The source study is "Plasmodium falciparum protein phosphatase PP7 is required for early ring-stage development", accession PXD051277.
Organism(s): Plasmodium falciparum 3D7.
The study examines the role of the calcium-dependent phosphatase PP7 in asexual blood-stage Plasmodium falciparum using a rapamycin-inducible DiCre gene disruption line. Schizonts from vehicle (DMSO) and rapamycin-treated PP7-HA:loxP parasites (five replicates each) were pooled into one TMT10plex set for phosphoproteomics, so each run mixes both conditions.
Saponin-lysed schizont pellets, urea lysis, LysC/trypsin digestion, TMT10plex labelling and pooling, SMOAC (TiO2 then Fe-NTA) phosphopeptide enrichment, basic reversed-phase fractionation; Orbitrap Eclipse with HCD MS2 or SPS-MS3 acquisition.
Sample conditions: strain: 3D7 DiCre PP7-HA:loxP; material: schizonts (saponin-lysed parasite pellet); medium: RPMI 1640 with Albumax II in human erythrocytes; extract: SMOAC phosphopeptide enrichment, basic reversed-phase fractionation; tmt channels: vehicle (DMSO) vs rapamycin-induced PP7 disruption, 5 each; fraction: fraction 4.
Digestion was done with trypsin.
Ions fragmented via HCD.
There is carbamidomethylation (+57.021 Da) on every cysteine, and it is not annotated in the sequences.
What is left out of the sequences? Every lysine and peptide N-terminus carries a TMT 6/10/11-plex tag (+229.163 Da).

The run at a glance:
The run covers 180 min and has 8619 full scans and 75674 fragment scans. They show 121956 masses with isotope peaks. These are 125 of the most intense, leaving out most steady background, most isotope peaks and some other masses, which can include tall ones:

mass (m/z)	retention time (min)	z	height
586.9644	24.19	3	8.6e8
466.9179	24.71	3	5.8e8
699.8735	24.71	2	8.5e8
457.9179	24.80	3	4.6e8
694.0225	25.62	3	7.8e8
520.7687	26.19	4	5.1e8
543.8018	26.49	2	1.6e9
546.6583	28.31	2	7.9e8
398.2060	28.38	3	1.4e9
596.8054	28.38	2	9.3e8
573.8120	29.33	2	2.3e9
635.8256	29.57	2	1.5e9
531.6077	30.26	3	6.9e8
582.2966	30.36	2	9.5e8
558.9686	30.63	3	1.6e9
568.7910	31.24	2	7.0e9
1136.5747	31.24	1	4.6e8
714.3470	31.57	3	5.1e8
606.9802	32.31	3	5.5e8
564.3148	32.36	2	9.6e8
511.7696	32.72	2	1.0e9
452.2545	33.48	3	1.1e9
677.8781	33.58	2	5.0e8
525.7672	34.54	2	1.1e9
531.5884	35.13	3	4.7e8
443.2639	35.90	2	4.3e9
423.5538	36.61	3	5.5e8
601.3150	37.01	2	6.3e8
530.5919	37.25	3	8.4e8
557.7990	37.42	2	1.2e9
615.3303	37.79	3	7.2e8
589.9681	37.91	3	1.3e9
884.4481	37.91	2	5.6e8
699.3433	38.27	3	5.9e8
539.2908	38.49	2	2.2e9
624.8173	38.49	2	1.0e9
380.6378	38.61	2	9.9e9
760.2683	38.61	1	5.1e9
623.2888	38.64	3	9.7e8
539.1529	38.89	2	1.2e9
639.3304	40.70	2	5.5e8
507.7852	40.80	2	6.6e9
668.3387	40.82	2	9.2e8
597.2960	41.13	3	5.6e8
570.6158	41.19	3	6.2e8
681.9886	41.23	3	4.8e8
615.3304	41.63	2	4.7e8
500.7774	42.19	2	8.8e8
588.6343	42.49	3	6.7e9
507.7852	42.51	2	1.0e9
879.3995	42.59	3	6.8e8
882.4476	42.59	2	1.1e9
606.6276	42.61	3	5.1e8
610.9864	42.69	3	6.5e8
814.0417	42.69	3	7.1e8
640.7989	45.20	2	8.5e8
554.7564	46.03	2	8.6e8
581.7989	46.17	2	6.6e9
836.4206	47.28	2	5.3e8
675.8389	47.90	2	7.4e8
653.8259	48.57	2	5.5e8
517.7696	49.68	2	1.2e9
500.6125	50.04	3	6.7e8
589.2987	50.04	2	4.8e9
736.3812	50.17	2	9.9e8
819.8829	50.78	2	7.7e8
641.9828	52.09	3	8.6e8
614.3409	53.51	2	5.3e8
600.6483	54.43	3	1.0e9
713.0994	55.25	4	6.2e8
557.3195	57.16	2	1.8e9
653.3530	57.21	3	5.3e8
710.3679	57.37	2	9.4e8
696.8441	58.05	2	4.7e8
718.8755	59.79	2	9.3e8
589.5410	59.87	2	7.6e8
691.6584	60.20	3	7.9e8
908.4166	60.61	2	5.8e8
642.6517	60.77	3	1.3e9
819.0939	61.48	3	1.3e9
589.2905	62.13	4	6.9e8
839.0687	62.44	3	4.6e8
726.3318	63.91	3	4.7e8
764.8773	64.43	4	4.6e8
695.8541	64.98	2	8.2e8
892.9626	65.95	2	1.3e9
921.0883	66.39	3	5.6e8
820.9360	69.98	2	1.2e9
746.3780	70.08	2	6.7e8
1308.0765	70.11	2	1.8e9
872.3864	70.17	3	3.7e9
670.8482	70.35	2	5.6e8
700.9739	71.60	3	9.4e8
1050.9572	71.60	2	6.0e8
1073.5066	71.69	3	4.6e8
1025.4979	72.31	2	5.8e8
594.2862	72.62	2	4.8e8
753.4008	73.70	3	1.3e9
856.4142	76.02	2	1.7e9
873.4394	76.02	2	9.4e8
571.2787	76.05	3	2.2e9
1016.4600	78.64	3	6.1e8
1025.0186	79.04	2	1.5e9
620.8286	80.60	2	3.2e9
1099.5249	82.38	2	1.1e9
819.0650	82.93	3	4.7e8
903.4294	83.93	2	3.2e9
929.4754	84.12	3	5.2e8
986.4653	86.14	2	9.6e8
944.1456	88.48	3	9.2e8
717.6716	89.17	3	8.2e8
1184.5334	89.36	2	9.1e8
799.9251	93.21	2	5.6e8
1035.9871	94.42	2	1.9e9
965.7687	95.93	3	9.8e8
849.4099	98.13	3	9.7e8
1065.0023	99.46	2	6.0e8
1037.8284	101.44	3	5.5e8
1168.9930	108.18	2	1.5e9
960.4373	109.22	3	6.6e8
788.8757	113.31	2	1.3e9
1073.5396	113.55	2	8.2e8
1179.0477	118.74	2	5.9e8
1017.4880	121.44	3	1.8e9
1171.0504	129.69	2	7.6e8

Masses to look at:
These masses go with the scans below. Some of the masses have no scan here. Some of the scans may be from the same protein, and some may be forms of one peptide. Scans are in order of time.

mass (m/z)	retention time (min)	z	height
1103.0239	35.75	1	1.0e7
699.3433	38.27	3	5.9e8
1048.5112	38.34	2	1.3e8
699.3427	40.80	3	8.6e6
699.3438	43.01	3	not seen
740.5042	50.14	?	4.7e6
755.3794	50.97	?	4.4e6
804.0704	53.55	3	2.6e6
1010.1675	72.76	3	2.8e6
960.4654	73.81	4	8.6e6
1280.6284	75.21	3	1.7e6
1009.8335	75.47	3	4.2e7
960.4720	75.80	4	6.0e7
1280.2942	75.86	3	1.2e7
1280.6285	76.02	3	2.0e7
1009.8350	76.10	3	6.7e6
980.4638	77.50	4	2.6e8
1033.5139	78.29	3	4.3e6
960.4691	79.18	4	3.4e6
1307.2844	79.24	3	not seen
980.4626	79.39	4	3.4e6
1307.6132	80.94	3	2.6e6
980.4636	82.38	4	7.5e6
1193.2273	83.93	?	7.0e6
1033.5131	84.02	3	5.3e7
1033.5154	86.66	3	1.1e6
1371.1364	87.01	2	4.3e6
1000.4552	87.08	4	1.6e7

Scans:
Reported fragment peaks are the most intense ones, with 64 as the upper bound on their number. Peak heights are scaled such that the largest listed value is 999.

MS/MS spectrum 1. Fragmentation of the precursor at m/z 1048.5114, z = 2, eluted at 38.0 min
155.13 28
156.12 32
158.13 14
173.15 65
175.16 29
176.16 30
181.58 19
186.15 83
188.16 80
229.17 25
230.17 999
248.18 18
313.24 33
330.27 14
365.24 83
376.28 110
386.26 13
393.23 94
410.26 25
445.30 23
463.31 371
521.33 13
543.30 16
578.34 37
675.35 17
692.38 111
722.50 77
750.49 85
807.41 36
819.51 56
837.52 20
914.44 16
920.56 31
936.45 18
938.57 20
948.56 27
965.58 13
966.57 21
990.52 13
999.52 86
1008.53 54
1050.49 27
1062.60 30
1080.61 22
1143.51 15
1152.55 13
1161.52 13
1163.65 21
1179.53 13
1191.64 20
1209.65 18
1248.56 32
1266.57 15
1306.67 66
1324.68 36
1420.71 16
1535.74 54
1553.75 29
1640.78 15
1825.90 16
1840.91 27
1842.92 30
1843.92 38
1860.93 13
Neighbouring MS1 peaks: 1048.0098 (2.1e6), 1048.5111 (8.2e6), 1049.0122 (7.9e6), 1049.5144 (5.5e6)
Peptide matches: {"YKS[+79.9663]ENEDNDSK": 0.99}
Source protein: SRAP domain-containing protein, putative (PF3D7_1202100.1, Q8I624)
Peak annotations:
ion	m/z
intact tag	230.17
a1	365.24
y1	376.28
b1	393.23
y2-18	445.30
y2	463.31
y3	578.34
y4-17	675.35
y4	692.38
a2	722.50
b2	750.49
y5	807.41
b3-98	819.51
y6	936.45
b4-98	948.56
parent-98^2+	999.52
y7	1050.49
b5-98	1062.60
y8-18	1161.52
y8	1179.53
b6-98	1191.64
y9-98	1248.56
b7-98	1306.67
b8-98	1420.71
b9-98	1535.74

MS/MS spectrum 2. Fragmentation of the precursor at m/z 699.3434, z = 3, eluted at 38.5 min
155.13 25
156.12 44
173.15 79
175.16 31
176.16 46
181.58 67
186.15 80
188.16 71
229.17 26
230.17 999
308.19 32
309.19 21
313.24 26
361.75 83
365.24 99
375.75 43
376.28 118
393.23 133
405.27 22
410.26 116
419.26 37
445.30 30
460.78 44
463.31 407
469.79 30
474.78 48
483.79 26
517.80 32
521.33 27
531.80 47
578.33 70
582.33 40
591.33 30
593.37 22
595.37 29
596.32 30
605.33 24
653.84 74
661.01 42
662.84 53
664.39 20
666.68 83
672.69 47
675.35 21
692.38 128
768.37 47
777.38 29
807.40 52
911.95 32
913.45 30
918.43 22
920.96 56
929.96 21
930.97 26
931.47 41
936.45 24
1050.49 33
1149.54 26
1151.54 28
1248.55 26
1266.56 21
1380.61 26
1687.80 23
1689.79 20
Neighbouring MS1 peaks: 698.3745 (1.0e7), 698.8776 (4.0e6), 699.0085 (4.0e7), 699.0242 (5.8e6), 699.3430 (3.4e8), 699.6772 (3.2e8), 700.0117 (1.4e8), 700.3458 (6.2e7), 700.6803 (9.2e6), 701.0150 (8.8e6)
The same neutral mass as scan 1, in a different charge state. Shared peaks include scan 1's b1, y1, y2, y3, y4, y5, y6 and y7.
Peptide matches: {"YKS[+79.9663]ENEDNDSK": 0.99}
Source protein: SRAP domain-containing protein, putative (PF3D7_1202100.1, Q8I624)
Peak annotations:
ion	m/z
intact tag	230.17
a1	365.24
b2^2+	375.75
y1	376.28
b1	393.23
b3-98^2+	410.26
y2-18	445.30
y2	463.31
b4-98^2+	474.78
b5-98^2+	531.80
y3	578.33
b6-98^2+	596.32
b7-98^2+	653.84
parent-98^3+	666.68
y4-17	675.35
y4	692.38
b9-98^2+	768.37
y5	807.40
y6-18	918.43
y6	936.45
y7	1050.49
y9-98	1248.55

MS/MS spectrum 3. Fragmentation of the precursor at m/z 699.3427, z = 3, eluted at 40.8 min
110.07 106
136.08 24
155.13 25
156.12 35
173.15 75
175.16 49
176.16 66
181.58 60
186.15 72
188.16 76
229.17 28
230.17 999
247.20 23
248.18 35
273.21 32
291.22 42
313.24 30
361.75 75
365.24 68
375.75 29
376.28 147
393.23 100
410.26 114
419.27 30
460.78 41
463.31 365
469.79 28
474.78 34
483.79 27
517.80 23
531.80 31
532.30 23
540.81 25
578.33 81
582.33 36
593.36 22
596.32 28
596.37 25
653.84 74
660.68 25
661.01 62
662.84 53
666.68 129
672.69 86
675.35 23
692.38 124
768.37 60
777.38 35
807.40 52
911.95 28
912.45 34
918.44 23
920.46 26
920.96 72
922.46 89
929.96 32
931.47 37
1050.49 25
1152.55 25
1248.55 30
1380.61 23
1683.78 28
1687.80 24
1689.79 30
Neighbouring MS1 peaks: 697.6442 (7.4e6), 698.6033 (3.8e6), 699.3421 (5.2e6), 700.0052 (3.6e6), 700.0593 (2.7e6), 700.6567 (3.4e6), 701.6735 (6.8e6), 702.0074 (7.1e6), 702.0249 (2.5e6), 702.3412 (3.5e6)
Same neutral mass as scan 1, in a different charge state, but 3 min later. The peaks in common include that scan's b1, y1, y2, y3, y4, y5 and y7.
Peptide matches: {"YKS[+79.9663]ENEDNDSK": 0.99}
Source protein: SRAP domain-containing protein, putative (PF3D7_1202100.1, Q8I624)
Peak annotations:
ion	m/z
immonium Y	136.08
intact tag	230.17
a1	365.24
b2^2+	375.75
y1	376.28
b1	393.23
b3-98^2+	410.26
y2	463.31
b4-98^2+	474.78
b5-98^2+	531.80
y3	578.33
b6-98^2+	596.32
b7-98^2+	653.84
parent-98^3+	666.68
y4-17	675.35
y4	692.38
b9-98^2+	768.37
y5	807.40
y6-18	918.44
y7	1050.49
y9-98	1248.55

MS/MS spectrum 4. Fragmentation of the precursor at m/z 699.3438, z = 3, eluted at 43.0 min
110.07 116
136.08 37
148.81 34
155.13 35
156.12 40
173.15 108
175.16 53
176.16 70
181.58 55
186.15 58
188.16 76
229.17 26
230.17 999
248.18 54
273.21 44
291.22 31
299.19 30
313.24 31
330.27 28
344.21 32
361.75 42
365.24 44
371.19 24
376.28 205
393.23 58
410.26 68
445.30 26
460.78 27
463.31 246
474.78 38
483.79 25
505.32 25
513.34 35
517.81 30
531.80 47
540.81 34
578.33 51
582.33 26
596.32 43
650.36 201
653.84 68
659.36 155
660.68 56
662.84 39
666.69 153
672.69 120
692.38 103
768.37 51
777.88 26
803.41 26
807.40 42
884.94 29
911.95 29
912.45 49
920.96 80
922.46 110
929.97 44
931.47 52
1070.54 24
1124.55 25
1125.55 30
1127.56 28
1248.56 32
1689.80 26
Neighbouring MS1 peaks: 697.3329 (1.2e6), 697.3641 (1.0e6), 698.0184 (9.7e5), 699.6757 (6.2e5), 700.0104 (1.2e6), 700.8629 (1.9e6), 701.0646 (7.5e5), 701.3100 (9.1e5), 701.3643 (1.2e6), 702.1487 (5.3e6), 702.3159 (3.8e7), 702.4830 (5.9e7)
The same precursor as scan 2, but 4 min later. Shared peaks include that scan's b1, y1, y2, y3, y4 and y5.
Peptide matches: {"YKS[+79.9663]ENEDNDSK": 0.99}
Source protein: SRAP domain-containing protein, putative (PF3D7_1202100.1, Q8I624)
Peak annotations:
ion	m/z
immonium Y	136.08
intact tag	230.17
a1	365.24
y1	376.28
b1	393.23
b3-98^2+	410.26
y2-18	445.30
y2	463.31
b4-98^2+	474.78
b5-98^2+	531.80
y3	578.33
b6-98^2+	596.32
b7-98^2+	653.84
parent-98^3+	666.69
y4	692.38
b9-98^2+	768.37
y10-98^2+	803.41
y5	807.40
y9-98	1248.56

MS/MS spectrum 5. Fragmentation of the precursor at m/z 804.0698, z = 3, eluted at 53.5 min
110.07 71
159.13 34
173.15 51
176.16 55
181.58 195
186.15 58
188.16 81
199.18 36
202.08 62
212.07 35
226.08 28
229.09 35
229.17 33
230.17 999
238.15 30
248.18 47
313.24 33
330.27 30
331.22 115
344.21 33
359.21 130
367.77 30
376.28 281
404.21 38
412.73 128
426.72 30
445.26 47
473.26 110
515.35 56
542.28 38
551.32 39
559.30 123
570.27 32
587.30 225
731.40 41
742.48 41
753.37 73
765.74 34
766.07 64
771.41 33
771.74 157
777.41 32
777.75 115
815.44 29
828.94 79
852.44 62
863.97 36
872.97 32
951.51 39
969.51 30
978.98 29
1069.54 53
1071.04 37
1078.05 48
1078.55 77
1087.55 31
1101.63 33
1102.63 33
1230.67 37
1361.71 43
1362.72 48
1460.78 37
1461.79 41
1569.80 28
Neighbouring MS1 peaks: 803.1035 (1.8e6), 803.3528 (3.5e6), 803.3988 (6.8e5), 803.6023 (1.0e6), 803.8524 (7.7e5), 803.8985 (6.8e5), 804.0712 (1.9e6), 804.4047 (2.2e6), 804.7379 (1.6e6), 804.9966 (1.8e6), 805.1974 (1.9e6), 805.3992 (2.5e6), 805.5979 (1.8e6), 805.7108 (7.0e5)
Peptide matches: {"ENNPS[+79.9663]VVMENNNNIRK": 0.99}
Source protein: Uncharacterized protein (PF3D7_0215600, O96235)
Peak annotations:
ion	m/z
intact tag	230.17
a1	331.22
b1	359.21
y1	376.28
a2	445.26
b2	473.26
y2-17	515.35
y7^2+	551.32
a3	559.30
b3-17	570.27
b3	587.30
y4-17	742.48
b5-98	753.37
parent-98^3+	771.41
b6-98	852.44
b7-98	951.51
y7	1101.63
y7 isotope	1102.63
y8	1230.67
y9	1361.71
y9 isotope	1362.72
y10	1460.78
y10 isotope	1461.79

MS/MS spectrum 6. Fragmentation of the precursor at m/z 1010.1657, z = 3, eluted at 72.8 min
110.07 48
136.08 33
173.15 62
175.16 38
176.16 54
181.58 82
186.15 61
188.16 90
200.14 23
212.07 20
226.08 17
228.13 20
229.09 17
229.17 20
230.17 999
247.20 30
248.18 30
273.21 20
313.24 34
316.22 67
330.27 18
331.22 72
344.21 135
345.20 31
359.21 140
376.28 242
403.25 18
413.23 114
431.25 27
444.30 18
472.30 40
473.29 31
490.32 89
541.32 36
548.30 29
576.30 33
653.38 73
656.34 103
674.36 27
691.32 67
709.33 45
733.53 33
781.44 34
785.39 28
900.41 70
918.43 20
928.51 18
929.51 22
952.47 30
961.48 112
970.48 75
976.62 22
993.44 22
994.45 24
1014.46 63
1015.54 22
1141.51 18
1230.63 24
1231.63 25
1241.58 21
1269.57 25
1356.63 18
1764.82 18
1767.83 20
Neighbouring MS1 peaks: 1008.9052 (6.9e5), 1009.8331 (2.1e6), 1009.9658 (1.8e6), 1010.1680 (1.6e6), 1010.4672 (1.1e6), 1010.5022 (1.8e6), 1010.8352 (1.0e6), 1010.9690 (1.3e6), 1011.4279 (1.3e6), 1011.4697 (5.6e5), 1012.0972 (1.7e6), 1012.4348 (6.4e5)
Peptide matches: {"ELS[+79.9663]DEDNLNNIENNQNEKK isolated at M+1": 0.75, "ELS[+79.9663]DEDNLNN[+0.9840]IENNQNEKK": 0.15}
The extra dalton could be deamidation or an isotope peak.
Source protein: a variant or close relative of SRAP domain-containing protein, putative (PF3D7_1202100.1, Q8I624)
Peak annotations (first sequence):
ion	m/z
intact tag	230.17
a1	331.22
b1	359.21
y1	376.28
a2	444.30
b2	472.30
b3-98	541.32
b4-98	656.34
y2	733.53
b5-98	785.39
b6-98	900.41
y4	976.62
b7-98	1014.46
b9-98	1241.58

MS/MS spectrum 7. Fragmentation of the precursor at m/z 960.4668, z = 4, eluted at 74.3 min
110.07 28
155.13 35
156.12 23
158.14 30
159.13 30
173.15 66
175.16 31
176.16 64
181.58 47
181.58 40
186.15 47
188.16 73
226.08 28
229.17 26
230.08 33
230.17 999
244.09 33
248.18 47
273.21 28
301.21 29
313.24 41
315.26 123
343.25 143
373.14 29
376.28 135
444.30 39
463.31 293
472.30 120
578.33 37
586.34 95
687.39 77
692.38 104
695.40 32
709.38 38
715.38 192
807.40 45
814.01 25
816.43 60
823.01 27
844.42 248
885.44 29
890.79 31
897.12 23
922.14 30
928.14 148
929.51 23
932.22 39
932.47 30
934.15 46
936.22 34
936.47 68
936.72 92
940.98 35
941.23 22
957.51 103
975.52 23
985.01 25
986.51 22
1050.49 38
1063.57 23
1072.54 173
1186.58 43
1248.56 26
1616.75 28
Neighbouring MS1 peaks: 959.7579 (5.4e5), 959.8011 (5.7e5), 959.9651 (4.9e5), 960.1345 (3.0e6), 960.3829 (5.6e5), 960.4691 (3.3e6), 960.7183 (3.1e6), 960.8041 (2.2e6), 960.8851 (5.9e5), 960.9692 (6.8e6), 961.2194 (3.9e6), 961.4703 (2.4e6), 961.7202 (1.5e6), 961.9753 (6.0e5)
Compared with scan 4, this peptide measures about 1742.83 Da heavier. The peaks in common include that scan's y1, y2, y3, y4 and y5.
Peptide matches: {"IENEELNNVESDKYKS[+79.9663]ENEDNDSK": 0.85}
Source protein: SRAP domain-containing protein, putative (PF3D7_1202100.1, Q8I624)
Peak annotations:
ion	m/z
intact tag	230.17
a1	315.26
b1	343.25
int(ENE)	373.14
y1	376.28
a2	444.30
y2	463.31
b2	472.30
y3	578.33
b3	586.34
a4	687.39
y4	692.38
b4	715.38
y5	807.40
a5	816.43
b5	844.42
a6	929.51
b6	957.51
y7	1050.49
y12-98^2+	1063.57
y9-98	1248.56

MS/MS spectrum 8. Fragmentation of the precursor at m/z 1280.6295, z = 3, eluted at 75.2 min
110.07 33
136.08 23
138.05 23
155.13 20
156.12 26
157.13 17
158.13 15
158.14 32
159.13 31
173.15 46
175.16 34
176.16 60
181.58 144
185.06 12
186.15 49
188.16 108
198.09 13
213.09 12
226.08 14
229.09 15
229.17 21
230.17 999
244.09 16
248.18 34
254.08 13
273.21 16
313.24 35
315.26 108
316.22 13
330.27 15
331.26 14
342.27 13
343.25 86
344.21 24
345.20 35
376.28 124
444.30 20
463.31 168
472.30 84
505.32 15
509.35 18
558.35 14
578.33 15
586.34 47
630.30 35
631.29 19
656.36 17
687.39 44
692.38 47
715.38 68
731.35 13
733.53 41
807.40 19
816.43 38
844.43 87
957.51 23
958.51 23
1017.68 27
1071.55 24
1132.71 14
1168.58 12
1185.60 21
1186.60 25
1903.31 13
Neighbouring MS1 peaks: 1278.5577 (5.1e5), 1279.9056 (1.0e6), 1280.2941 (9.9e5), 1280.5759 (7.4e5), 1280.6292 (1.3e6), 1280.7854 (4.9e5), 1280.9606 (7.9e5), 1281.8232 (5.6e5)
Peptide matches: {"IENEELNNVESDKYKS[+79.9663]ENEDNDSK isolated at M+1": 0.35, "IENEELNNVESDKY[+79.9663]KSENEDNDSK isolated at M+1": 0.35, "IENEELNNVES[+79.9663]DKYKSENEDNDSK isolated at M+1": 0.25}
Positional isomers that this scan does not fully resolve.
Source protein: SRAP domain-containing protein, putative (PF3D7_1202100.1, Q8I624)
Peak annotations (first sequence):
ion	m/z
immonium Y	136.08
intact tag	230.17
a1	315.26
b1	343.25
y1	376.28
a2	444.30
y2	463.31
b2	472.30
a3	558.35
y3	578.33
b3	586.34
a4	687.39
y4	692.38
b4	715.38
y5	807.40
a5	816.43
b5	844.43
b6	957.51
b6 isotope	958.51
b7	1071.55
b8-17	1168.58
b8	1185.60
b8 isotope	1186.60

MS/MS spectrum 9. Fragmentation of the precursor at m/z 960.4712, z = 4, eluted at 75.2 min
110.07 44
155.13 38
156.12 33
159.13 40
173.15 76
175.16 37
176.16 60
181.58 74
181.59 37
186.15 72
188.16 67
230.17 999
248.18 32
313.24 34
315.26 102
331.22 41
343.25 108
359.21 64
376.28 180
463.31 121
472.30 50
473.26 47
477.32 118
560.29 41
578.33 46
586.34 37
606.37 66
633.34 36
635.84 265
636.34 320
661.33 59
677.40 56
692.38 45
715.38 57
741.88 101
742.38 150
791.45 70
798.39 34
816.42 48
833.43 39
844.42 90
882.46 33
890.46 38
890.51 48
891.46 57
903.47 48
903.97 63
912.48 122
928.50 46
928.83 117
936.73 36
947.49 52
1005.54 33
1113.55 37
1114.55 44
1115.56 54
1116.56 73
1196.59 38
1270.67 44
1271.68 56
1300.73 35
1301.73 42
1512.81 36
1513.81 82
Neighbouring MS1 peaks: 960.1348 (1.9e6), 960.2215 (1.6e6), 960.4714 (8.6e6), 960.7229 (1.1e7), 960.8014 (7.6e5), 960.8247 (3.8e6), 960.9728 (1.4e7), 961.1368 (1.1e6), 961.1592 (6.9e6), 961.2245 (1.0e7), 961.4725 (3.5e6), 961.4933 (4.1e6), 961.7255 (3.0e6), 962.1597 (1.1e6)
Peptide matches: {"IENEELNNVESDKYKS[+79.9663]ENEDNDSK": 0.40, "IENEELNNVES[+79.9663]DKYKSENEDNDSK": 0.35, "IENEELNNVESDKY[+79.9663]KSENEDNDSK": 0.15}
Positional isomers that this scan does not fully resolve.
Source protein: SRAP domain-containing protein, putative (PF3D7_1202100.1, Q8I624)
Peak annotations (first sequence):
ion	m/z
intact tag	230.17
a1	315.26
b1	343.25
y1	376.28
y2	463.31
b2	472.30
y3	578.33
b3	586.34
y4	692.38
b4	715.38
a5	816.42
b5	844.42

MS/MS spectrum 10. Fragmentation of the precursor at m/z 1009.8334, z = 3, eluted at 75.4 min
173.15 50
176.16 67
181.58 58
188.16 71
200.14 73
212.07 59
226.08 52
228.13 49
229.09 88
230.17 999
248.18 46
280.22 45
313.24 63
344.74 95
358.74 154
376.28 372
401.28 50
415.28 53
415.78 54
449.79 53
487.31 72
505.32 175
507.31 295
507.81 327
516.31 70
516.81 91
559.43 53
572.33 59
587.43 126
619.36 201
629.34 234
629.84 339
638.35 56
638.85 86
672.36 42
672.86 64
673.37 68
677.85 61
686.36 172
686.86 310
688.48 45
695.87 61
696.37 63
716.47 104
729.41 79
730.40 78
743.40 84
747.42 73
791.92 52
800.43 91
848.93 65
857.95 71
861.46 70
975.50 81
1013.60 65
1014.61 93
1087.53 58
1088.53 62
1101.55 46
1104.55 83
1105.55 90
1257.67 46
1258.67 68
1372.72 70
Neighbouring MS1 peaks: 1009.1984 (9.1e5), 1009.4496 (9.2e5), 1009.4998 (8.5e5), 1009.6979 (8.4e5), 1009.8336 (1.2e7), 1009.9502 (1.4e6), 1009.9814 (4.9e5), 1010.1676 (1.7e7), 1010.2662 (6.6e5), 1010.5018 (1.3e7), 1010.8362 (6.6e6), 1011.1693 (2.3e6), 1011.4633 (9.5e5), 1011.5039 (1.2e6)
Peptide matches: {"KELS[+79.9663]DEDNLNNIENNQNEK": 0.99}
Source protein: a variant or close relative of SRAP domain-containing protein, putative (PF3D7_1202100.1, Q8I624)
Peak annotations:
ion	m/z
intact tag	230.17
b2^2+	358.74
y1	376.28
b3^2+	415.28
b3^2+ isotope	415.78
b4-98^2+	449.79
y2-18	487.31
y2	505.32
b5-98^2+	507.31
b5-98^2+ isotope	507.81
a1	559.43
b1	587.43
y3	619.36
b7-98^2+	629.34
b7-98^2+ isotope	629.84
b8-98^2+	686.36
a2	688.48
b2	716.47
y4-18	729.41
y4-17	730.40
y4	747.42
y5	861.46
y6	975.50
b5-98	1013.60
y7-17	1087.53
y7-17 isotope	1088.53
y7	1104.55
y7 isotope	1105.55
b7-98	1257.67
b7-98 isotope	1258.67

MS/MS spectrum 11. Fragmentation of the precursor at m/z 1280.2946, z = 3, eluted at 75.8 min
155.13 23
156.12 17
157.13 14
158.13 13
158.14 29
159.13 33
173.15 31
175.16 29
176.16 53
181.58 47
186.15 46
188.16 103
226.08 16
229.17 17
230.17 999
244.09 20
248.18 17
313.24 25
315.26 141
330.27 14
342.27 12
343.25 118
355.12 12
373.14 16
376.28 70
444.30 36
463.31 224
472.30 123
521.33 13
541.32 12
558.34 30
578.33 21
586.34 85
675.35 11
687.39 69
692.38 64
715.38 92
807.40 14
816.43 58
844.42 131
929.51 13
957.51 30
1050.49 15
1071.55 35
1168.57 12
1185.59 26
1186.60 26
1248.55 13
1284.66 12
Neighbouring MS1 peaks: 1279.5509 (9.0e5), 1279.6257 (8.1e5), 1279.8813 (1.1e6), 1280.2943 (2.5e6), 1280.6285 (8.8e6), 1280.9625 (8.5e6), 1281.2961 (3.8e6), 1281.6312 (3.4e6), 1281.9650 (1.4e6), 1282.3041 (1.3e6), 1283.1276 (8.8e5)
The same neutral mass as scan 7, in a different charge state, but 2 min later. Shared peaks include that scan's b5, b6, y1, y2, y3, y4, y5 and y7.
Peptide matches: {"IENEELNNVESDKYKS[+79.9663]ENEDNDSK": 0.70, "IENEELNNVES[+79.9663]DKYKSENEDNDSK": 0.15, "IENEELNNVESDKY[+79.9663]KSENEDNDSK": 0.10}
Positional isomers that this scan does not fully resolve.
Source protein: SRAP domain-containing protein, putative (PF3D7_1202100.1, Q8I624)
Peak annotations (first sequence):
ion	m/z
int(EN-18)	226.08
intact tag	230.17
int(EN)	244.09
a1	315.26
b1	343.25
int(ENE-18)	355.12
int(ENE)	373.14
y1	376.28
a2	444.30
y2	463.31
b2	472.30
int(KY)	521.33
a3	558.34
y3	578.33
b3	586.34
y4-17	675.35
a4	687.39
y4	692.38
b4	715.38
y5	807.40
a5	816.43
b5	844.42
a6	929.51
b6	957.51
y7	1050.49
b7	1071.55
b8-17	1168.57
b8	1185.59
b8 isotope	1186.60
y9-98	1248.55
b9	1284.66

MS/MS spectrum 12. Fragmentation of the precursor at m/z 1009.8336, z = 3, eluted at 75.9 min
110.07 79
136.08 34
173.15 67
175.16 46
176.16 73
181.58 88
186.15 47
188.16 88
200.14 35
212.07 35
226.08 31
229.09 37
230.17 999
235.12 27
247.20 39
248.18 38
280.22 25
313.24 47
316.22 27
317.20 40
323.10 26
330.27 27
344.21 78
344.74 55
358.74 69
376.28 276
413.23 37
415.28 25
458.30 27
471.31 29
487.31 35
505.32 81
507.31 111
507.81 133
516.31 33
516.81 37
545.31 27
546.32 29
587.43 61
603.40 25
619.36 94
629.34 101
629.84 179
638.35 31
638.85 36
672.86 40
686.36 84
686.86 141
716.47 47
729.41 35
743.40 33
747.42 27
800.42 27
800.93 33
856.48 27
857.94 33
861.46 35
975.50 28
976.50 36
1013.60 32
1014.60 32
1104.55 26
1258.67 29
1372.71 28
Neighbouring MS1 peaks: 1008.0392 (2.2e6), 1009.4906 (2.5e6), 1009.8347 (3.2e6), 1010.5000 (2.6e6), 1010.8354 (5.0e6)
Same precursor as scan 10. Recurring here: scan 10's b3^2+, y1, y2, y3, y4, y5, y6 and y7.
Peptide matches: {"KELS[+79.9663]DEDNLNNIENNQNEK": 0.99}
Source protein: a variant or close relative of SRAP domain-containing protein, putative (PF3D7_1202100.1, Q8I624)
Peak annotations:
ion	m/z
intact tag	230.17
b2^2+	358.74
y1	376.28
b3^2+	415.28
y2-18	487.31
y2	505.32
b5-98^2+	507.31
b5-98^2+ isotope	507.81
b1	587.43
y3	619.36
b7-98^2+	629.34
b8-98^2+	686.36
b2	716.47
y4-18	729.41
y4	747.42
y5	861.46
y6	975.50
b5-98	1013.60
b5-98 isotope	1014.60
y7	1104.55

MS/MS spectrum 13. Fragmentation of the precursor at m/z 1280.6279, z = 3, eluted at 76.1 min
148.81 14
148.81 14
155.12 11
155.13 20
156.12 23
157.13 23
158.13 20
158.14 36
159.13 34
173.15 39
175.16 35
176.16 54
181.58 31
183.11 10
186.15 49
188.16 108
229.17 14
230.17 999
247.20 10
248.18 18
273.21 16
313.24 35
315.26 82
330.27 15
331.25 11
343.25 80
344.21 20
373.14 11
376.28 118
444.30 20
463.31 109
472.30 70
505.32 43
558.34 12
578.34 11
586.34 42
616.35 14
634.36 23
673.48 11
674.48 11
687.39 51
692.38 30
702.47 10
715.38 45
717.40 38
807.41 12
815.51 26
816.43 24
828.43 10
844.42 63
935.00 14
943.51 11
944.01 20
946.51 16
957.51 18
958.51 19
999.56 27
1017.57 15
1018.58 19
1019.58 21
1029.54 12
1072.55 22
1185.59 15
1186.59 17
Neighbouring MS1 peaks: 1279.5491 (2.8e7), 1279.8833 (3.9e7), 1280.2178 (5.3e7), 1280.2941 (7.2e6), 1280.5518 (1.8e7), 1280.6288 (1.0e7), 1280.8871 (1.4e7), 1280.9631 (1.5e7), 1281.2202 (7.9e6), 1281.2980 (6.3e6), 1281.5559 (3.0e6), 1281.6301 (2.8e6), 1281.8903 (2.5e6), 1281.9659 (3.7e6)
Peptide matches: {"IENEELNNVESDKY[+79.9663]KSENEDNDSK isolated at M+1": 0.35, "IENEELNNVESDKYKS[+79.9663]ENEDNDSK isolated at M+1": 0.35, "IENEELNNVES[+79.9663]DKYKSENEDNDSK isolated at M+1": 0.25}
Positional isomers that this scan does not fully resolve.
Source protein: SRAP domain-containing protein, putative (PF3D7_1202100.1, Q8I624)
Peak annotations (first sequence):
ion	m/z
intact tag	230.17
a1	315.26
b1	343.25
int(ENE)	373.14
y1	376.28
a2	444.30
y2	463.31
b2	472.30
a3	558.34
y3	578.34
b3	586.34
a4	687.39
y4	692.38
b4	715.38
y5	807.41
a5	816.43
b5	844.42
b6	957.51
b6 isotope	958.51
b8	1185.59
b8 isotope	1186.59

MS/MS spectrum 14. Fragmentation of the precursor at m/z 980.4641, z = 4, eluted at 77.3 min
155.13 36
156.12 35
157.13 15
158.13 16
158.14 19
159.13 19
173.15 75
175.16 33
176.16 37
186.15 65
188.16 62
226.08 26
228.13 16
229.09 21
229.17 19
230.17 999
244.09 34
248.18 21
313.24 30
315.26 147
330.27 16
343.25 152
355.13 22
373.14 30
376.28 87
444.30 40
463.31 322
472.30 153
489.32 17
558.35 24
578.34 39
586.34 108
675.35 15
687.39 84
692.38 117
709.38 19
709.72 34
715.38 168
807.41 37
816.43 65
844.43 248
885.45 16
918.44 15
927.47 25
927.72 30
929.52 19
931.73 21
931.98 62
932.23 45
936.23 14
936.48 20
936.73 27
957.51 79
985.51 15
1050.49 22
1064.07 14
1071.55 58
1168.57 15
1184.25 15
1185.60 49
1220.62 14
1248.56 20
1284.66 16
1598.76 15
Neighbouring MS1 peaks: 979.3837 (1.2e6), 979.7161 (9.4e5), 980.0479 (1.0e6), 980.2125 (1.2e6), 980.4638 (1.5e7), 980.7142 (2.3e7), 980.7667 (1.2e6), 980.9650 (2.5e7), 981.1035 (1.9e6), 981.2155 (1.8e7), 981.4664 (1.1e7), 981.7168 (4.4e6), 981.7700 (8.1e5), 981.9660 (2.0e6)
Against scan 7, the neutral mass is about 79.99 Da heavier. The peaks in common include that scan's b5, b6, y1, y2, y3, y4, y5 and y7.
Peptide matches: {"IENEELNNVES[+79.9663]DKYKS[+79.9663]ENEDNDSK": 0.60, "IENEELNNVESDKY[+79.9663]KS[+79.9663]ENEDNDSK": 0.25, "IENEELNNVES[+79.9663]DKY[+79.9663]KSENEDNDSK": 0.10}
Positional isomers that this scan does not fully resolve.
Source protein: SRAP domain-containing protein, putative (PF3D7_1202100.1, Q8I624)
Peak annotations (first sequence):
ion	m/z
int(EN-18)	226.08
int(LN)	228.13
int(NN)	229.09
intact tag	230.17
int(EN)	244.09
a1	315.26
b1	343.25
int(ENE-18)	355.13
int(ENE)	373.14
y1	376.28
a2	444.30
y2	463.31
b2	472.30
a3	558.35
y3	578.34
b3	586.34
y4-17	675.35
a4	687.39
y4	692.38
b4	715.38
y5	807.41
a5	816.43
b5	844.43
y6-18	918.44
a6	929.52
b6	957.51
y7	1050.49
b7	1071.55
b8-17	1168.57
b8	1185.60
y9-98	1248.56
b9	1284.66

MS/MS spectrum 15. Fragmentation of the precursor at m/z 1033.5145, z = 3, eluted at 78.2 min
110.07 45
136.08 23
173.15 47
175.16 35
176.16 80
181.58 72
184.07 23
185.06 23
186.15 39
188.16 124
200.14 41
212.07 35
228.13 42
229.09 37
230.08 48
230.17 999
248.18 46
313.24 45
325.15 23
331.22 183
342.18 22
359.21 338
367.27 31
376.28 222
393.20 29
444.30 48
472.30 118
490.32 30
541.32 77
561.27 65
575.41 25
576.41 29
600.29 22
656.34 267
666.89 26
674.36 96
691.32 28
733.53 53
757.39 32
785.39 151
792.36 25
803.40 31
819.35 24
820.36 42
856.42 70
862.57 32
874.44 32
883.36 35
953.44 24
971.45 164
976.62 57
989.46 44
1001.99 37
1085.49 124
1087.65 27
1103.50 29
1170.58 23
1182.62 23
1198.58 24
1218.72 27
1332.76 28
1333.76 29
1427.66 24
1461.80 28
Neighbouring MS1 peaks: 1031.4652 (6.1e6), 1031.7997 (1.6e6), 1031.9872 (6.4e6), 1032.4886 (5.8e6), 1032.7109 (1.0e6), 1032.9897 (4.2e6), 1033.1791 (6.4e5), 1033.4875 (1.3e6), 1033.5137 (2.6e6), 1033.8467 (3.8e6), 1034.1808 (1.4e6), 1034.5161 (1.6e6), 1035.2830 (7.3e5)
Peptide matches: {"ELS[+79.9663]DEADNLNNIENNQNEKK": 0.99}
Source protein: SRAP domain-containing protein, putative (PF3D7_1202100.1, Q8I624)
Peak annotations:
ion	m/z
int(NL-28)	200.14
int(NL)	228.13
int(NN)	229.09
int(DN)	230.08
intact tag	230.17
a1	331.22
int(NLN)	342.18
b1	359.21
y2^2+	367.27
y1	376.28
a2	444.30
b2	472.30
b3-98	541.32
b4-98	656.34
y7^2+	666.89
y2	733.53
b5-98	785.39
b6-98	856.42
y3	862.57
b5	883.36
b7-98	971.45
y4	976.62
b8-98	1085.49
y5-17	1087.65
b9-98	1198.58
y6	1218.72
y7	1332.76
y7 isotope	1333.76
y8	1461.80

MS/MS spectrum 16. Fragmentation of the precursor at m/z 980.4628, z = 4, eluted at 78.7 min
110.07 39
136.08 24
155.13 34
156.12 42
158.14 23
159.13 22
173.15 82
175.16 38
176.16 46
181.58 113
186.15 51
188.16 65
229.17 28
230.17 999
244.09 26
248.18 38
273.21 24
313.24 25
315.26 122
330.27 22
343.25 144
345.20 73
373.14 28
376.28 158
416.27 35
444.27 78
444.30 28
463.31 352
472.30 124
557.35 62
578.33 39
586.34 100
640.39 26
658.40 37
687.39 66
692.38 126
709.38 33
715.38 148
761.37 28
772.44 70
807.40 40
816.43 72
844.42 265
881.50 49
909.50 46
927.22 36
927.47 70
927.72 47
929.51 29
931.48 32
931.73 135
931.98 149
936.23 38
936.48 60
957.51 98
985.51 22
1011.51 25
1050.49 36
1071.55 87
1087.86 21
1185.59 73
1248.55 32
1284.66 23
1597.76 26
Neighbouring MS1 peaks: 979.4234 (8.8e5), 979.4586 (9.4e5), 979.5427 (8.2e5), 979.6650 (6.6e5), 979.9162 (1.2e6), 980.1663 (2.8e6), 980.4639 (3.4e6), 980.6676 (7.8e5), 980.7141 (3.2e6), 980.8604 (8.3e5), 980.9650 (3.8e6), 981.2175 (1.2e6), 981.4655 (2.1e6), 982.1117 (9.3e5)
Compared with scan 7, this peptide measures about 79.98 Da heavier. Shared peaks include scan 7's b5, b6, y1, y2, y3, y4, y5 and y7.
Peptide matches: {"IENEELNNVES[+79.9663]DKYKS[+79.9663]ENEDNDSK": 0.65, "IENEELNNVES[+79.9663]DKY[+79.9663]KSENEDNDSK": 0.15, "IENEELNNVESDKY[+79.9663]KS[+79.9663]ENEDNDSK": 0.15}
Positional isomers that this scan does not fully resolve.
Source protein: SRAP domain-containing protein, putative (PF3D7_1202100.1, Q8I624)
Peak annotations (first sequence):
ion	m/z
immonium Y	136.08
intact tag	230.17
a1	315.26
b1	343.25
int(ENE)	373.14
y1	376.28
a2	444.30
y2	463.31
b2	472.30
y3	578.33
b3	586.34
a4	687.39
y4	692.38
b4	715.38
y5	807.40
a5	816.43
b5	844.42
a6	929.51
b6	957.51
y7	1050.49
b7	1071.55
b8	1185.59
y9-98	1248.55
b9	1284.66
b12-98	1597.76

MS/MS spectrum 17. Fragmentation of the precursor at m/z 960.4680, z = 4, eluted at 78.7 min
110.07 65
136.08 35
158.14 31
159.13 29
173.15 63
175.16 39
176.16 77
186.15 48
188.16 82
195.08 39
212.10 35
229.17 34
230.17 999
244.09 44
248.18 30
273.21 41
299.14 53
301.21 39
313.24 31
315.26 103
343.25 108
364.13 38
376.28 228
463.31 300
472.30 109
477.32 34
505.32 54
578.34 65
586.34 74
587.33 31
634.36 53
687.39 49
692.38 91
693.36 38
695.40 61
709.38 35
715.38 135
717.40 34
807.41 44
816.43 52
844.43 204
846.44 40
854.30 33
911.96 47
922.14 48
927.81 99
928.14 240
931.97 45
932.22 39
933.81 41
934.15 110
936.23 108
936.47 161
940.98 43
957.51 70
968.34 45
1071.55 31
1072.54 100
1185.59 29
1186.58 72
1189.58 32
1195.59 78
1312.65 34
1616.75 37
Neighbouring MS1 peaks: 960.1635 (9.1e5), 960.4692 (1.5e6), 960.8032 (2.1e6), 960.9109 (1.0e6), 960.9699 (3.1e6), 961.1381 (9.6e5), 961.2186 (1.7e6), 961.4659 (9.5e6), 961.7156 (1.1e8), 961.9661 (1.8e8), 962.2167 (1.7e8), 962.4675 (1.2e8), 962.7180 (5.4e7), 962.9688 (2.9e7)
Peptide matches: {"IENEELNNVESDKYKS[+79.9663]ENEDNDSK": 0.45, "IENEELNNVES[+79.9663]DKYKSENEDNDSK": 0.40, "IENEELNNVESDKY[+79.9663]KSENEDNDSK": 0.15}
Positional isomers that this scan does not fully resolve.
Source protein: SRAP domain-containing protein, putative (PF3D7_1202100.1, Q8I624)
Peak annotations (first sequence):
ion	m/z
immonium Y	136.08
intact tag	230.17
a1	315.26
b1	343.25
y1	376.28
y2	463.31
b2	472.30
y3	578.34
b3	586.34
a4	687.39
y4	692.38
b4	715.38
y5	807.41
a5	816.43
b5	844.43
b6	957.51
b7	1071.55
b8	1185.59

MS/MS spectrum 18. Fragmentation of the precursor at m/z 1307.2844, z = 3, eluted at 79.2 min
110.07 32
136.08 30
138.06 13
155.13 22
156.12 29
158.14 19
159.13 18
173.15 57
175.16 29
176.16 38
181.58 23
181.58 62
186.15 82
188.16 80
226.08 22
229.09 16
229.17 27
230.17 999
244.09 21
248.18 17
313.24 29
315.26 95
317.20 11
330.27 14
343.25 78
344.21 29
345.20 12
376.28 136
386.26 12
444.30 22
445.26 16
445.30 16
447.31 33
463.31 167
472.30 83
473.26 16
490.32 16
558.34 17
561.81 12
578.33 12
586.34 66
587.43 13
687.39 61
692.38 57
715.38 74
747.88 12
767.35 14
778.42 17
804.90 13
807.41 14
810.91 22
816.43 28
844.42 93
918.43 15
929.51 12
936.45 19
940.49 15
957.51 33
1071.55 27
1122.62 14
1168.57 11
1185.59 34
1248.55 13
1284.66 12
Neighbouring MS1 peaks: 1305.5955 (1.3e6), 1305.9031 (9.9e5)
Peptide matches: {"IENEELNNVES[+79.9663]DKYKS[+79.9663]ENEDNDSK isolated at M+1": 0.70, "IENEELNNVESDKY[+79.9663]KS[+79.9663]ENEDNDSK isolated at M+1": 0.20, "IENEELNNVES[+79.9663]DKY[+79.9663]KSENEDNDSK isolated at M+1": 0.05}
Positional isomers that this scan does not fully resolve.
Source protein: SRAP domain-containing protein, putative (PF3D7_1202100.1, Q8I624)
Peak annotations (first sequence):
ion	m/z
immonium Y	136.08
intact tag	230.17
a1	315.26
b1	343.25
y1	376.28
a2	444.30
y2-18	445.30
y2	463.31
b2	472.30
a3	558.34
y3	578.33
b3	586.34
a4	687.39
y4	692.38
b4	715.38
y5	807.41
a5	816.43
b5	844.42
y6-18	918.43
a6	929.51
y6	936.45
b6	957.51
b7	1071.55
b8-17	1168.57
b8	1185.59
y9-98	1248.55
b9	1284.66

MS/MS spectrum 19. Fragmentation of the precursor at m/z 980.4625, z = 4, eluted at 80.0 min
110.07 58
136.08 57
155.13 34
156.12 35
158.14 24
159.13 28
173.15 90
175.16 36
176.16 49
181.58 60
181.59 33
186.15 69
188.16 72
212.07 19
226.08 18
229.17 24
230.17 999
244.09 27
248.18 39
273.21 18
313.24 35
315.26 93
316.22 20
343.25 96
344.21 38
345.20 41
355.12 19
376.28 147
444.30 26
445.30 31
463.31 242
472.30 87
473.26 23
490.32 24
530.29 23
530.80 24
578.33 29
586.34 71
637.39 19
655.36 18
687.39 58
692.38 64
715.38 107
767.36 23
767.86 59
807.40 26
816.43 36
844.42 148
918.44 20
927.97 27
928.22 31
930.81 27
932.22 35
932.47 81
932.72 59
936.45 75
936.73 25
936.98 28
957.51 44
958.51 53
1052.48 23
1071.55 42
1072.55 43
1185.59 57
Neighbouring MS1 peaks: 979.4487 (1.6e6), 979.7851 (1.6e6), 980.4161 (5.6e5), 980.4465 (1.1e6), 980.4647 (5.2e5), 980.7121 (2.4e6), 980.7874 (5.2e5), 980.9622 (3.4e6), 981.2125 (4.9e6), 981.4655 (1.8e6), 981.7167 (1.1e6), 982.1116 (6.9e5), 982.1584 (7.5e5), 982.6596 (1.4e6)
Peptide matches: {"IENEELNNVES[+79.9663]DKYKS[+79.9663]ENEDNDSK": 0.50, "IENEELNNVESDKY[+79.9663]KS[+79.9663]ENEDNDSK": 0.25, "IENEELNNVES[+79.9663]DKY[+79.9663]KSENEDNDSK": 0.20}
Positional isomers that this scan does not fully resolve.
Source protein: SRAP domain-containing protein, putative (PF3D7_1202100.1, Q8I624)
Peak annotations (first sequence):
ion	m/z
immonium Y	136.08
intact tag	230.17
a1	315.26
b1	343.25
y1	376.28
a2	444.30
y2-18	445.30
y2	463.31
b2	472.30
y3	578.33
b3	586.34
a4	687.39
y4	692.38
b4	715.38
y5	807.40
a5	816.43
b5	844.42
y6-18	918.44
y6	936.45
b6	957.51
b6 isotope	958.51
b7	1071.55
b7 isotope	1072.55
b8	1185.59

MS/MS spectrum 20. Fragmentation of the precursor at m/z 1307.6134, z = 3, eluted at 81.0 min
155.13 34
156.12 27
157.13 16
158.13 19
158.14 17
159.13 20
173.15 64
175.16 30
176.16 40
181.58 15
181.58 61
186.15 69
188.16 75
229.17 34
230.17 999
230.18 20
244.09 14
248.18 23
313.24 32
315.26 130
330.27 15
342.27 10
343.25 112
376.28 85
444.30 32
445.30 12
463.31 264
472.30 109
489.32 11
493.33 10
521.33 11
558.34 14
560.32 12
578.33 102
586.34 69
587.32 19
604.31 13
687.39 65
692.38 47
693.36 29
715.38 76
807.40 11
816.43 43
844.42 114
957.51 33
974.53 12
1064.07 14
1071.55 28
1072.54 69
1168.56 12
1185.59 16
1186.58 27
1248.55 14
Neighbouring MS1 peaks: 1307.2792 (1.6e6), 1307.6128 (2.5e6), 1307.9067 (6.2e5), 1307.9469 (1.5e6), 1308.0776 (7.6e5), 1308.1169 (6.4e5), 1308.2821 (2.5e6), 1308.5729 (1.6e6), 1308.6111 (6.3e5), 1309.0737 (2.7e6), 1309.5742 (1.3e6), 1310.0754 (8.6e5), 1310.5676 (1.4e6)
Peptide matches: {"IENEELNNVES[+79.9663]DKYKS[+79.9663]ENEDNDSK isolated at M+2": 0.40, "IENEELN[+0.9840]NVESDKY[+79.9663]KS[+79.9663]ENEDNDSK isolated at M+1": 0.25, "IENEELNN[+0.9840]VESDKY[+79.9663]KS[+79.9663]ENEDNDSK isolated at M+1": 0.15, "IENEELNNVESDKY[+79.9663]KS[+79.9663]ENEDNDSK isolated at M+2": 0.10}
Source protein: SRAP domain-containing protein, putative (PF3D7_1202100.1, Q8I624)
Peak annotations (first sequence):
ion	m/z
intact tag	230.17
a1	315.26
b1	343.25
y1	376.28
a2	444.30
y2-18	445.30
y2	463.31
b2	472.30
a3	558.34
y3-18	560.32
y3	578.33
b3	586.34
a4	687.39
y4	692.38
b4	715.38
y5	807.40
a5	816.43
b5	844.42
b6	957.51
b7	1071.55
b8-17	1168.56
b8	1185.59
y9-98	1248.55

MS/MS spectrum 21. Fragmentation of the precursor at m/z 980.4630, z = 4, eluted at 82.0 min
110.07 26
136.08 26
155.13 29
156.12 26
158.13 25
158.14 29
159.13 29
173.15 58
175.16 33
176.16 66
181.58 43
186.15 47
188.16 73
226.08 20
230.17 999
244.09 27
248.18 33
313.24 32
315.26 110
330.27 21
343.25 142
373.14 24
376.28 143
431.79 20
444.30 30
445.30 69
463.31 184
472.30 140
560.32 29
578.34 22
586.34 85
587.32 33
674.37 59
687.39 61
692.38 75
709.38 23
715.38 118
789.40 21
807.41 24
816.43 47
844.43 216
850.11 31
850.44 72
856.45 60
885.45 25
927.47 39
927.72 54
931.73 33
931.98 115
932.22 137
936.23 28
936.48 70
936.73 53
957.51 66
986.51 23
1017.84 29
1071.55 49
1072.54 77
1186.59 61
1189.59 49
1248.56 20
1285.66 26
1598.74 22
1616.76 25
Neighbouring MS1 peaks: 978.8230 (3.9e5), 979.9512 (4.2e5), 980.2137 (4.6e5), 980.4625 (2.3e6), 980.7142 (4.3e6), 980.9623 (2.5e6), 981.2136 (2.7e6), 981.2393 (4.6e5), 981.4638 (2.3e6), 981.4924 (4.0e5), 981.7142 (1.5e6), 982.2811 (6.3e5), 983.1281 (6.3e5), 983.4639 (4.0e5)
Compared with scan 7, this peptide measures about 79.98 Da heavier. Shared peaks include scan 7's b4, b5, b6, y1, y2, y3, y4 and y5.
Peptide matches: {"IENEELNNVES[+79.9663]DKYKS[+79.9663]ENEDNDSK": 0.60, "IENEELNNVESDKY[+79.9663]KS[+79.9663]ENEDNDSK": 0.30, "IENEELNNVES[+79.9663]DKY[+79.9663]KSENEDNDSK": 0.10}
Positional isomers that this scan does not fully resolve.
Source protein: SRAP domain-containing protein, putative (PF3D7_1202100.1, Q8I624)
Peak annotations (first sequence):
ion	m/z
immonium Y	136.08
intact tag	230.17
a1	315.26
b1	343.25
int(ENE)	373.14
y1	376.28
a2	444.30
y2-18	445.30
y2	463.31
b2	472.30
y3-18	560.32
y3	578.34
b3	586.34
y4-18	674.37
a4	687.39
y4	692.38
b4	715.38
y5-18	789.40
y5	807.41
a5	816.43
b5	844.43
b6	957.51
b7	1071.55
y9-98	1248.56

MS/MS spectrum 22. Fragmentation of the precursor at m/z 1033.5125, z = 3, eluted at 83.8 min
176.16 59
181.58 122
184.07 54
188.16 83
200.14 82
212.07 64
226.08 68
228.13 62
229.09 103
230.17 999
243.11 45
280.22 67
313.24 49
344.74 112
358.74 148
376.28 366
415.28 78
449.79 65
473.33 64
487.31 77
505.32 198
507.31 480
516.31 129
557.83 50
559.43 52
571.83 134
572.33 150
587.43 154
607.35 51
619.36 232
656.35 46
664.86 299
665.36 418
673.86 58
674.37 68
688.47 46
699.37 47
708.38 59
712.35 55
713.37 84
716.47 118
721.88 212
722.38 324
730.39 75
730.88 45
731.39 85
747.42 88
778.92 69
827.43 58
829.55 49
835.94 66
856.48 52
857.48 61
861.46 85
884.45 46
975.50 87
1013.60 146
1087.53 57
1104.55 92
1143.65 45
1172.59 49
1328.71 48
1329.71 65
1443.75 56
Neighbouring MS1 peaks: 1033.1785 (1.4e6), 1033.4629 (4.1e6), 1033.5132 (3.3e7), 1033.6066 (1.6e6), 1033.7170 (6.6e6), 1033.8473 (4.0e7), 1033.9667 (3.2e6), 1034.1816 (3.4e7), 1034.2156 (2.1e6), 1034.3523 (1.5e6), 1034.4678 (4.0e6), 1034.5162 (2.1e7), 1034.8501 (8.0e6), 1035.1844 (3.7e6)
Peptide matches: {"KELS[+79.9663]DEADNLNNIENNQNEK": 0.99}
Source protein: SRAP domain-containing protein, putative (PF3D7_1202100.1, Q8I624)
Peak annotations:
ion	m/z
int(NL-28)	200.14
int(NL)	228.13
int(NN)	229.09
intact tag	230.17
int(NQ)	243.11
b2^2+	358.74
y1	376.28
b3^2+	415.28
b4-98^2+	449.79
y2-18	487.31
y2	505.32
b5-98^2+	507.31
a1	559.43
b6-98^2+	571.83
b6-98^2+ isotope	572.33
b1	587.43
b7-98^2+	607.35
y3	619.36
b8-98^2+	664.86
b8-98^2+ isotope	665.36
a2	688.47
b2	716.47
b9-98^2+	721.88
b9-98^2+ isotope	722.38
y4-17	730.39
y4	747.42
b3	829.55
y5	861.46
y6	975.50
b5-98	1013.60
y7-17	1087.53
y7	1104.55
b8-98	1328.71
b8-98 isotope	1329.71

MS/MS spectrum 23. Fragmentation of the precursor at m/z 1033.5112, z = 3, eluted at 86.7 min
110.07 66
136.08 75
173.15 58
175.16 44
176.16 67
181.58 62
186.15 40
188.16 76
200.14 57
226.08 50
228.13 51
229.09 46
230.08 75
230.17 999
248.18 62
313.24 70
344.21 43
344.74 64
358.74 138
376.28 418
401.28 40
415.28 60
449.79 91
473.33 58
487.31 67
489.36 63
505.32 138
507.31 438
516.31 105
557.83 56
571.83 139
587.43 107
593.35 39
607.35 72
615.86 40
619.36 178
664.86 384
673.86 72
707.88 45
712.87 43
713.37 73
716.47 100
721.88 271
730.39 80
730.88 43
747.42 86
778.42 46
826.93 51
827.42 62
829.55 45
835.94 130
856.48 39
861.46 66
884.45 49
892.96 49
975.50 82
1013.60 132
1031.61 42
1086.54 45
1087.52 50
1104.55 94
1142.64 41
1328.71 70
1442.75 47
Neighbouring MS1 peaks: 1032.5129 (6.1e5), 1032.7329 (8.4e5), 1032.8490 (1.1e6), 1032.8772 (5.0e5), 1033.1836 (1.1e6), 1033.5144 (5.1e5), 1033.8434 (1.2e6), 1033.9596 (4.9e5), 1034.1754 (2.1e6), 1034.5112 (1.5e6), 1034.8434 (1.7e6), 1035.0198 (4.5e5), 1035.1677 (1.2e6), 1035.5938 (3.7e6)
Same precursor as scan 22, but 3 min later. The peaks in common include that scan's b3^2+, y1, y2, y3, y4, y5, y6 and y7.
Peptide matches: {"KELS[+79.9663]DEADNLNNIENNQNEK": 0.99}
Source protein: SRAP domain-containing protein, putative (PF3D7_1202100.1, Q8I624)
Peak annotations:
ion	m/z
int(NL-28)	200.14
int(NL)	228.13
int(NN)	229.09
int(DN)	230.08
intact tag	230.17
b2^2+	358.74
y1	376.28
b3^2+	415.28
b4-98^2+	449.79
y2-18	487.31
y2	505.32
b5-98^2+	507.31
b6-98^2+	571.83
b1	587.43
b7-98^2+	607.35
y3	619.36
b8-98^2+	664.86
b2	716.47
b9-98^2+	721.88
y4-17	730.39
y4	747.42
b10-98^2+	778.42
b3	829.55
y5	861.46
y6	975.50
b5-98	1013.60
y7-18	1086.54
y7-17	1087.52
y7	1104.55
b6-98	1142.64
b8-98	1328.71
b9-98	1442.75

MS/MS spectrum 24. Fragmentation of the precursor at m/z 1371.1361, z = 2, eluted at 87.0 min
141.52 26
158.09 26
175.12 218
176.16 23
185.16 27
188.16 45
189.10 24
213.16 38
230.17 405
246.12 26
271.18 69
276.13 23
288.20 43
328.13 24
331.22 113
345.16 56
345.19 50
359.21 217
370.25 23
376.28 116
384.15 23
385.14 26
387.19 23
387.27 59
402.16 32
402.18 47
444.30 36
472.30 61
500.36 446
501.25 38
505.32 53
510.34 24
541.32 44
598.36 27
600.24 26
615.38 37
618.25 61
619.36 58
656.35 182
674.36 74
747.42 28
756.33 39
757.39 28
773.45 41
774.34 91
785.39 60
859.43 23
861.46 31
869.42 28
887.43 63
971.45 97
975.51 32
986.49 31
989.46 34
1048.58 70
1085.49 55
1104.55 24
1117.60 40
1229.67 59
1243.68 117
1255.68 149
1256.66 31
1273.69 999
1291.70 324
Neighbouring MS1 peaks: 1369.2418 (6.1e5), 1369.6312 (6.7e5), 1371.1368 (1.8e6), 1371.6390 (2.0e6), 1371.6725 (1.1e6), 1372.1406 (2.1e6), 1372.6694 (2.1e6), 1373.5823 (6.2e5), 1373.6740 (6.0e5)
Compared with scan 23, this peptide measures about 357.25 Da lighter. Shared peaks include scan 23's y1, y2, y3, y4, y5, y6 and y7. Moved by the same mass: that scan's b2 to 359.21 (b1 here), b3 to 472.30 (b2 here).
Peptide matches: {"ELS[+79.9663]DEADNLNNIENNQNEK": 0.99}
Source protein: SRAP domain-containing protein, putative (PF3D7_1202100.1, Q8I624)
Peak annotations:
ion	m/z
intact tag	230.17
a1	331.22
b1	359.21
y1	376.28
a2	444.30
b2	472.30
y2	505.32
b3-98	541.32
y3	619.36
b4-98	656.35
y4	747.42
b5-98	785.39
y5	861.46
b7-98	971.45
y6	975.51
b8-98	1085.49
y7	1104.55

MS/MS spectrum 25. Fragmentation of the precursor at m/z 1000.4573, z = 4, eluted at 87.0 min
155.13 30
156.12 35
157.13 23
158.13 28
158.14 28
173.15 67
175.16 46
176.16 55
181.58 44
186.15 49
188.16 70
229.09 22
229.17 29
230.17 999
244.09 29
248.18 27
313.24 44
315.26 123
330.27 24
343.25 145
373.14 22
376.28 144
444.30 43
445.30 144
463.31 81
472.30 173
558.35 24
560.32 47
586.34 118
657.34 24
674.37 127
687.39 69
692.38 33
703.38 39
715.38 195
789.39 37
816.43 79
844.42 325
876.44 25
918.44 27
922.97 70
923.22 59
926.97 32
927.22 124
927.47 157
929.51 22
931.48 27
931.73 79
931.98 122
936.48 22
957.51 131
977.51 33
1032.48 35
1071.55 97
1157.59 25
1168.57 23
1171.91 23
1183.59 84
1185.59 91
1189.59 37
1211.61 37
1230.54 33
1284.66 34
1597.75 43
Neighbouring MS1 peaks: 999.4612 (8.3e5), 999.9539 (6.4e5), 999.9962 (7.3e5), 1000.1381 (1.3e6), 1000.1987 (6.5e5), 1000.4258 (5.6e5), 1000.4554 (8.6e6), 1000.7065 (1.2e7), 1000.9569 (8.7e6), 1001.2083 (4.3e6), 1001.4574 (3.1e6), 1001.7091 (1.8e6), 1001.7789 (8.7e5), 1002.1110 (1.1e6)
Relative to scan 7, the neutral mass is about 159.96 Da heavier. Shared peaks include that scan's b1, b2, b3, b4, b5, b6 and y1.
Peptide matches: {"IENEELNNVES[+79.9663]DKYKS[+79.9663]ENEDNDS[+79.9663]K": 0.60, "IENEELNNVES[+79.9663]DKY[+79.9663]KSENEDNDS[+79.9663]K": 0.30, "IENEELNNVESDKY[+79.9663]KS[+79.9663]ENEDNDS[+79.9663]K": 0.10}
Positional isomers that this scan does not fully resolve.
Source protein: SRAP domain-containing protein, putative (PF3D7_1202100.1, Q8I624)
Peak annotations (first sequence):
ion	m/z
int(NN)	229.09
intact tag	230.17
int(EN)	244.09
a1	315.26
b1	343.25
int(ENE)	373.14
y1	376.28
a2	444.30
y2-98	445.30
b2	472.30
a3	558.35
y3-98	560.32
b3	586.34
y4-98	674.37
a4	687.39
b4	715.38
y5-98	789.39
a5	816.43
b5	844.42
y6-98	918.44
a6	929.51
b6	957.51
y7-98	1032.48
b7	1071.55
a8	1157.59
b8-17	1168.57
b8	1185.59
b9	1284.66
b12-98	1597.75

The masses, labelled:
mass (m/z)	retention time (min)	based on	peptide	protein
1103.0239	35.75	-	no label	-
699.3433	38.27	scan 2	YKS[+79.9663]ENEDNDSK	SRAP domain-containing protein, putative (Q8I624)
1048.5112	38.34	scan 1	YKS[+79.9663]ENEDNDSK	SRAP domain-containing protein, putative (Q8I624)
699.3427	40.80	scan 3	YKS[+79.9663]ENEDNDSK	SRAP domain-containing protein, putative (Q8I624)
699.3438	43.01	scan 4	YKS[+79.9663]ENEDNDSK	SRAP domain-containing protein, putative (Q8I624)
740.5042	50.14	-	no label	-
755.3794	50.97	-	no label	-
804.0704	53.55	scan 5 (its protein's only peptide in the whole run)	ENNPS[+79.9663]VVMENNNNIRK	Uncharacterized protein (O96235) (rests on one peptide)
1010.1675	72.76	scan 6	ELS[+79.9663]DEDNLNNIENNQNEKK isolated at M+1 (uncertain)	a variant or close relative of SRAP domain-containing protein, putative (Q8I624)
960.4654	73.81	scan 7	IENEELNNVESDKYKS[+79.9663]ENEDNDSK	SRAP domain-containing protein, putative (Q8I624)
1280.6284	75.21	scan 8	IENEELNNVESDKYKS[+79.9663]ENEDNDSK isolated at M+1 (site uncertain)	SRAP domain-containing protein, putative (Q8I624)
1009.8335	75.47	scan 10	KELS[+79.9663]DEDNLNNIENNQNEK	a variant or close relative of SRAP domain-containing protein, putative (Q8I624)
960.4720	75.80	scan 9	IENEELNNVESDKYKS[+79.9663]ENEDNDSK (site uncertain)	SRAP domain-containing protein, putative (Q8I624)
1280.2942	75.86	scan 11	IENEELNNVESDKYKS[+79.9663]ENEDNDSK (site uncertain)	SRAP domain-containing protein, putative (Q8I624)
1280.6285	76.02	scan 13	IENEELNNVESDKY[+79.9663]KSENEDNDSK isolated at M+1 (site uncertain)	SRAP domain-containing protein, putative (Q8I624)
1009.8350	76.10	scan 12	KELS[+79.9663]DEDNLNNIENNQNEK	a variant or close relative of SRAP domain-containing protein, putative (Q8I624)
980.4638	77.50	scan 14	IENEELNNVES[+79.9663]DKYKS[+79.9663]ENEDNDSK (site uncertain)	SRAP domain-containing protein, putative (Q8I624)
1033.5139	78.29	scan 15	ELS[+79.9663]DEADNLNNIENNQNEKK	SRAP domain-containing protein, putative (Q8I624)
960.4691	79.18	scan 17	IENEELNNVESDKYKS[+79.9663]ENEDNDSK (site uncertain)	SRAP domain-containing protein, putative (Q8I624)
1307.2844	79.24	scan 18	IENEELNNVES[+79.9663]DKYKS[+79.9663]ENEDNDSK isolated at M+1 (site uncertain)	SRAP domain-containing protein, putative (Q8I624)
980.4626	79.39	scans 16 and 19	IENEELNNVES[+79.9663]DKYKS[+79.9663]ENEDNDSK (site uncertain)	SRAP domain-containing protein, putative (Q8I624)
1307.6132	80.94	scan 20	IENEELNNVES[+79.9663]DKYKS[+79.9663]ENEDNDSK isolated at M+2 (modification uncertain)	SRAP domain-containing protein, putative (Q8I624)
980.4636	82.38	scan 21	IENEELNNVES[+79.9663]DKYKS[+79.9663]ENEDNDSK (site uncertain)	SRAP domain-containing protein, putative (Q8I624)
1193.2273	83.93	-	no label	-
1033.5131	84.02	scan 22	KELS[+79.9663]DEADNLNNIENNQNEK	SRAP domain-containing protein, putative (Q8I624)
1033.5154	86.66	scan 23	KELS[+79.9663]DEADNLNNIENNQNEK	SRAP domain-containing protein, putative (Q8I624)
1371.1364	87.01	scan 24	ELS[+79.9663]DEADNLNNIENNQNEK	SRAP domain-containing protein, putative (Q8I624)
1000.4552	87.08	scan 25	IENEELNNVES[+79.9663]DKYKS[+79.9663]ENEDNDS[+79.9663]K (site uncertain)	SRAP domain-containing protein, putative (Q8I624)

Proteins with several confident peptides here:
- Scans 1, 2, 3, 4, 6, 7, 8, 9, 10, 11, 12, 13, 14, 15, 16, 17, 18, 19, 20, 21, 22, 23, 24 and 25: 7 peptides of SRAP domain-containing protein, putative (PF3D7_1202100.1, Q8I624) or of its close relatives.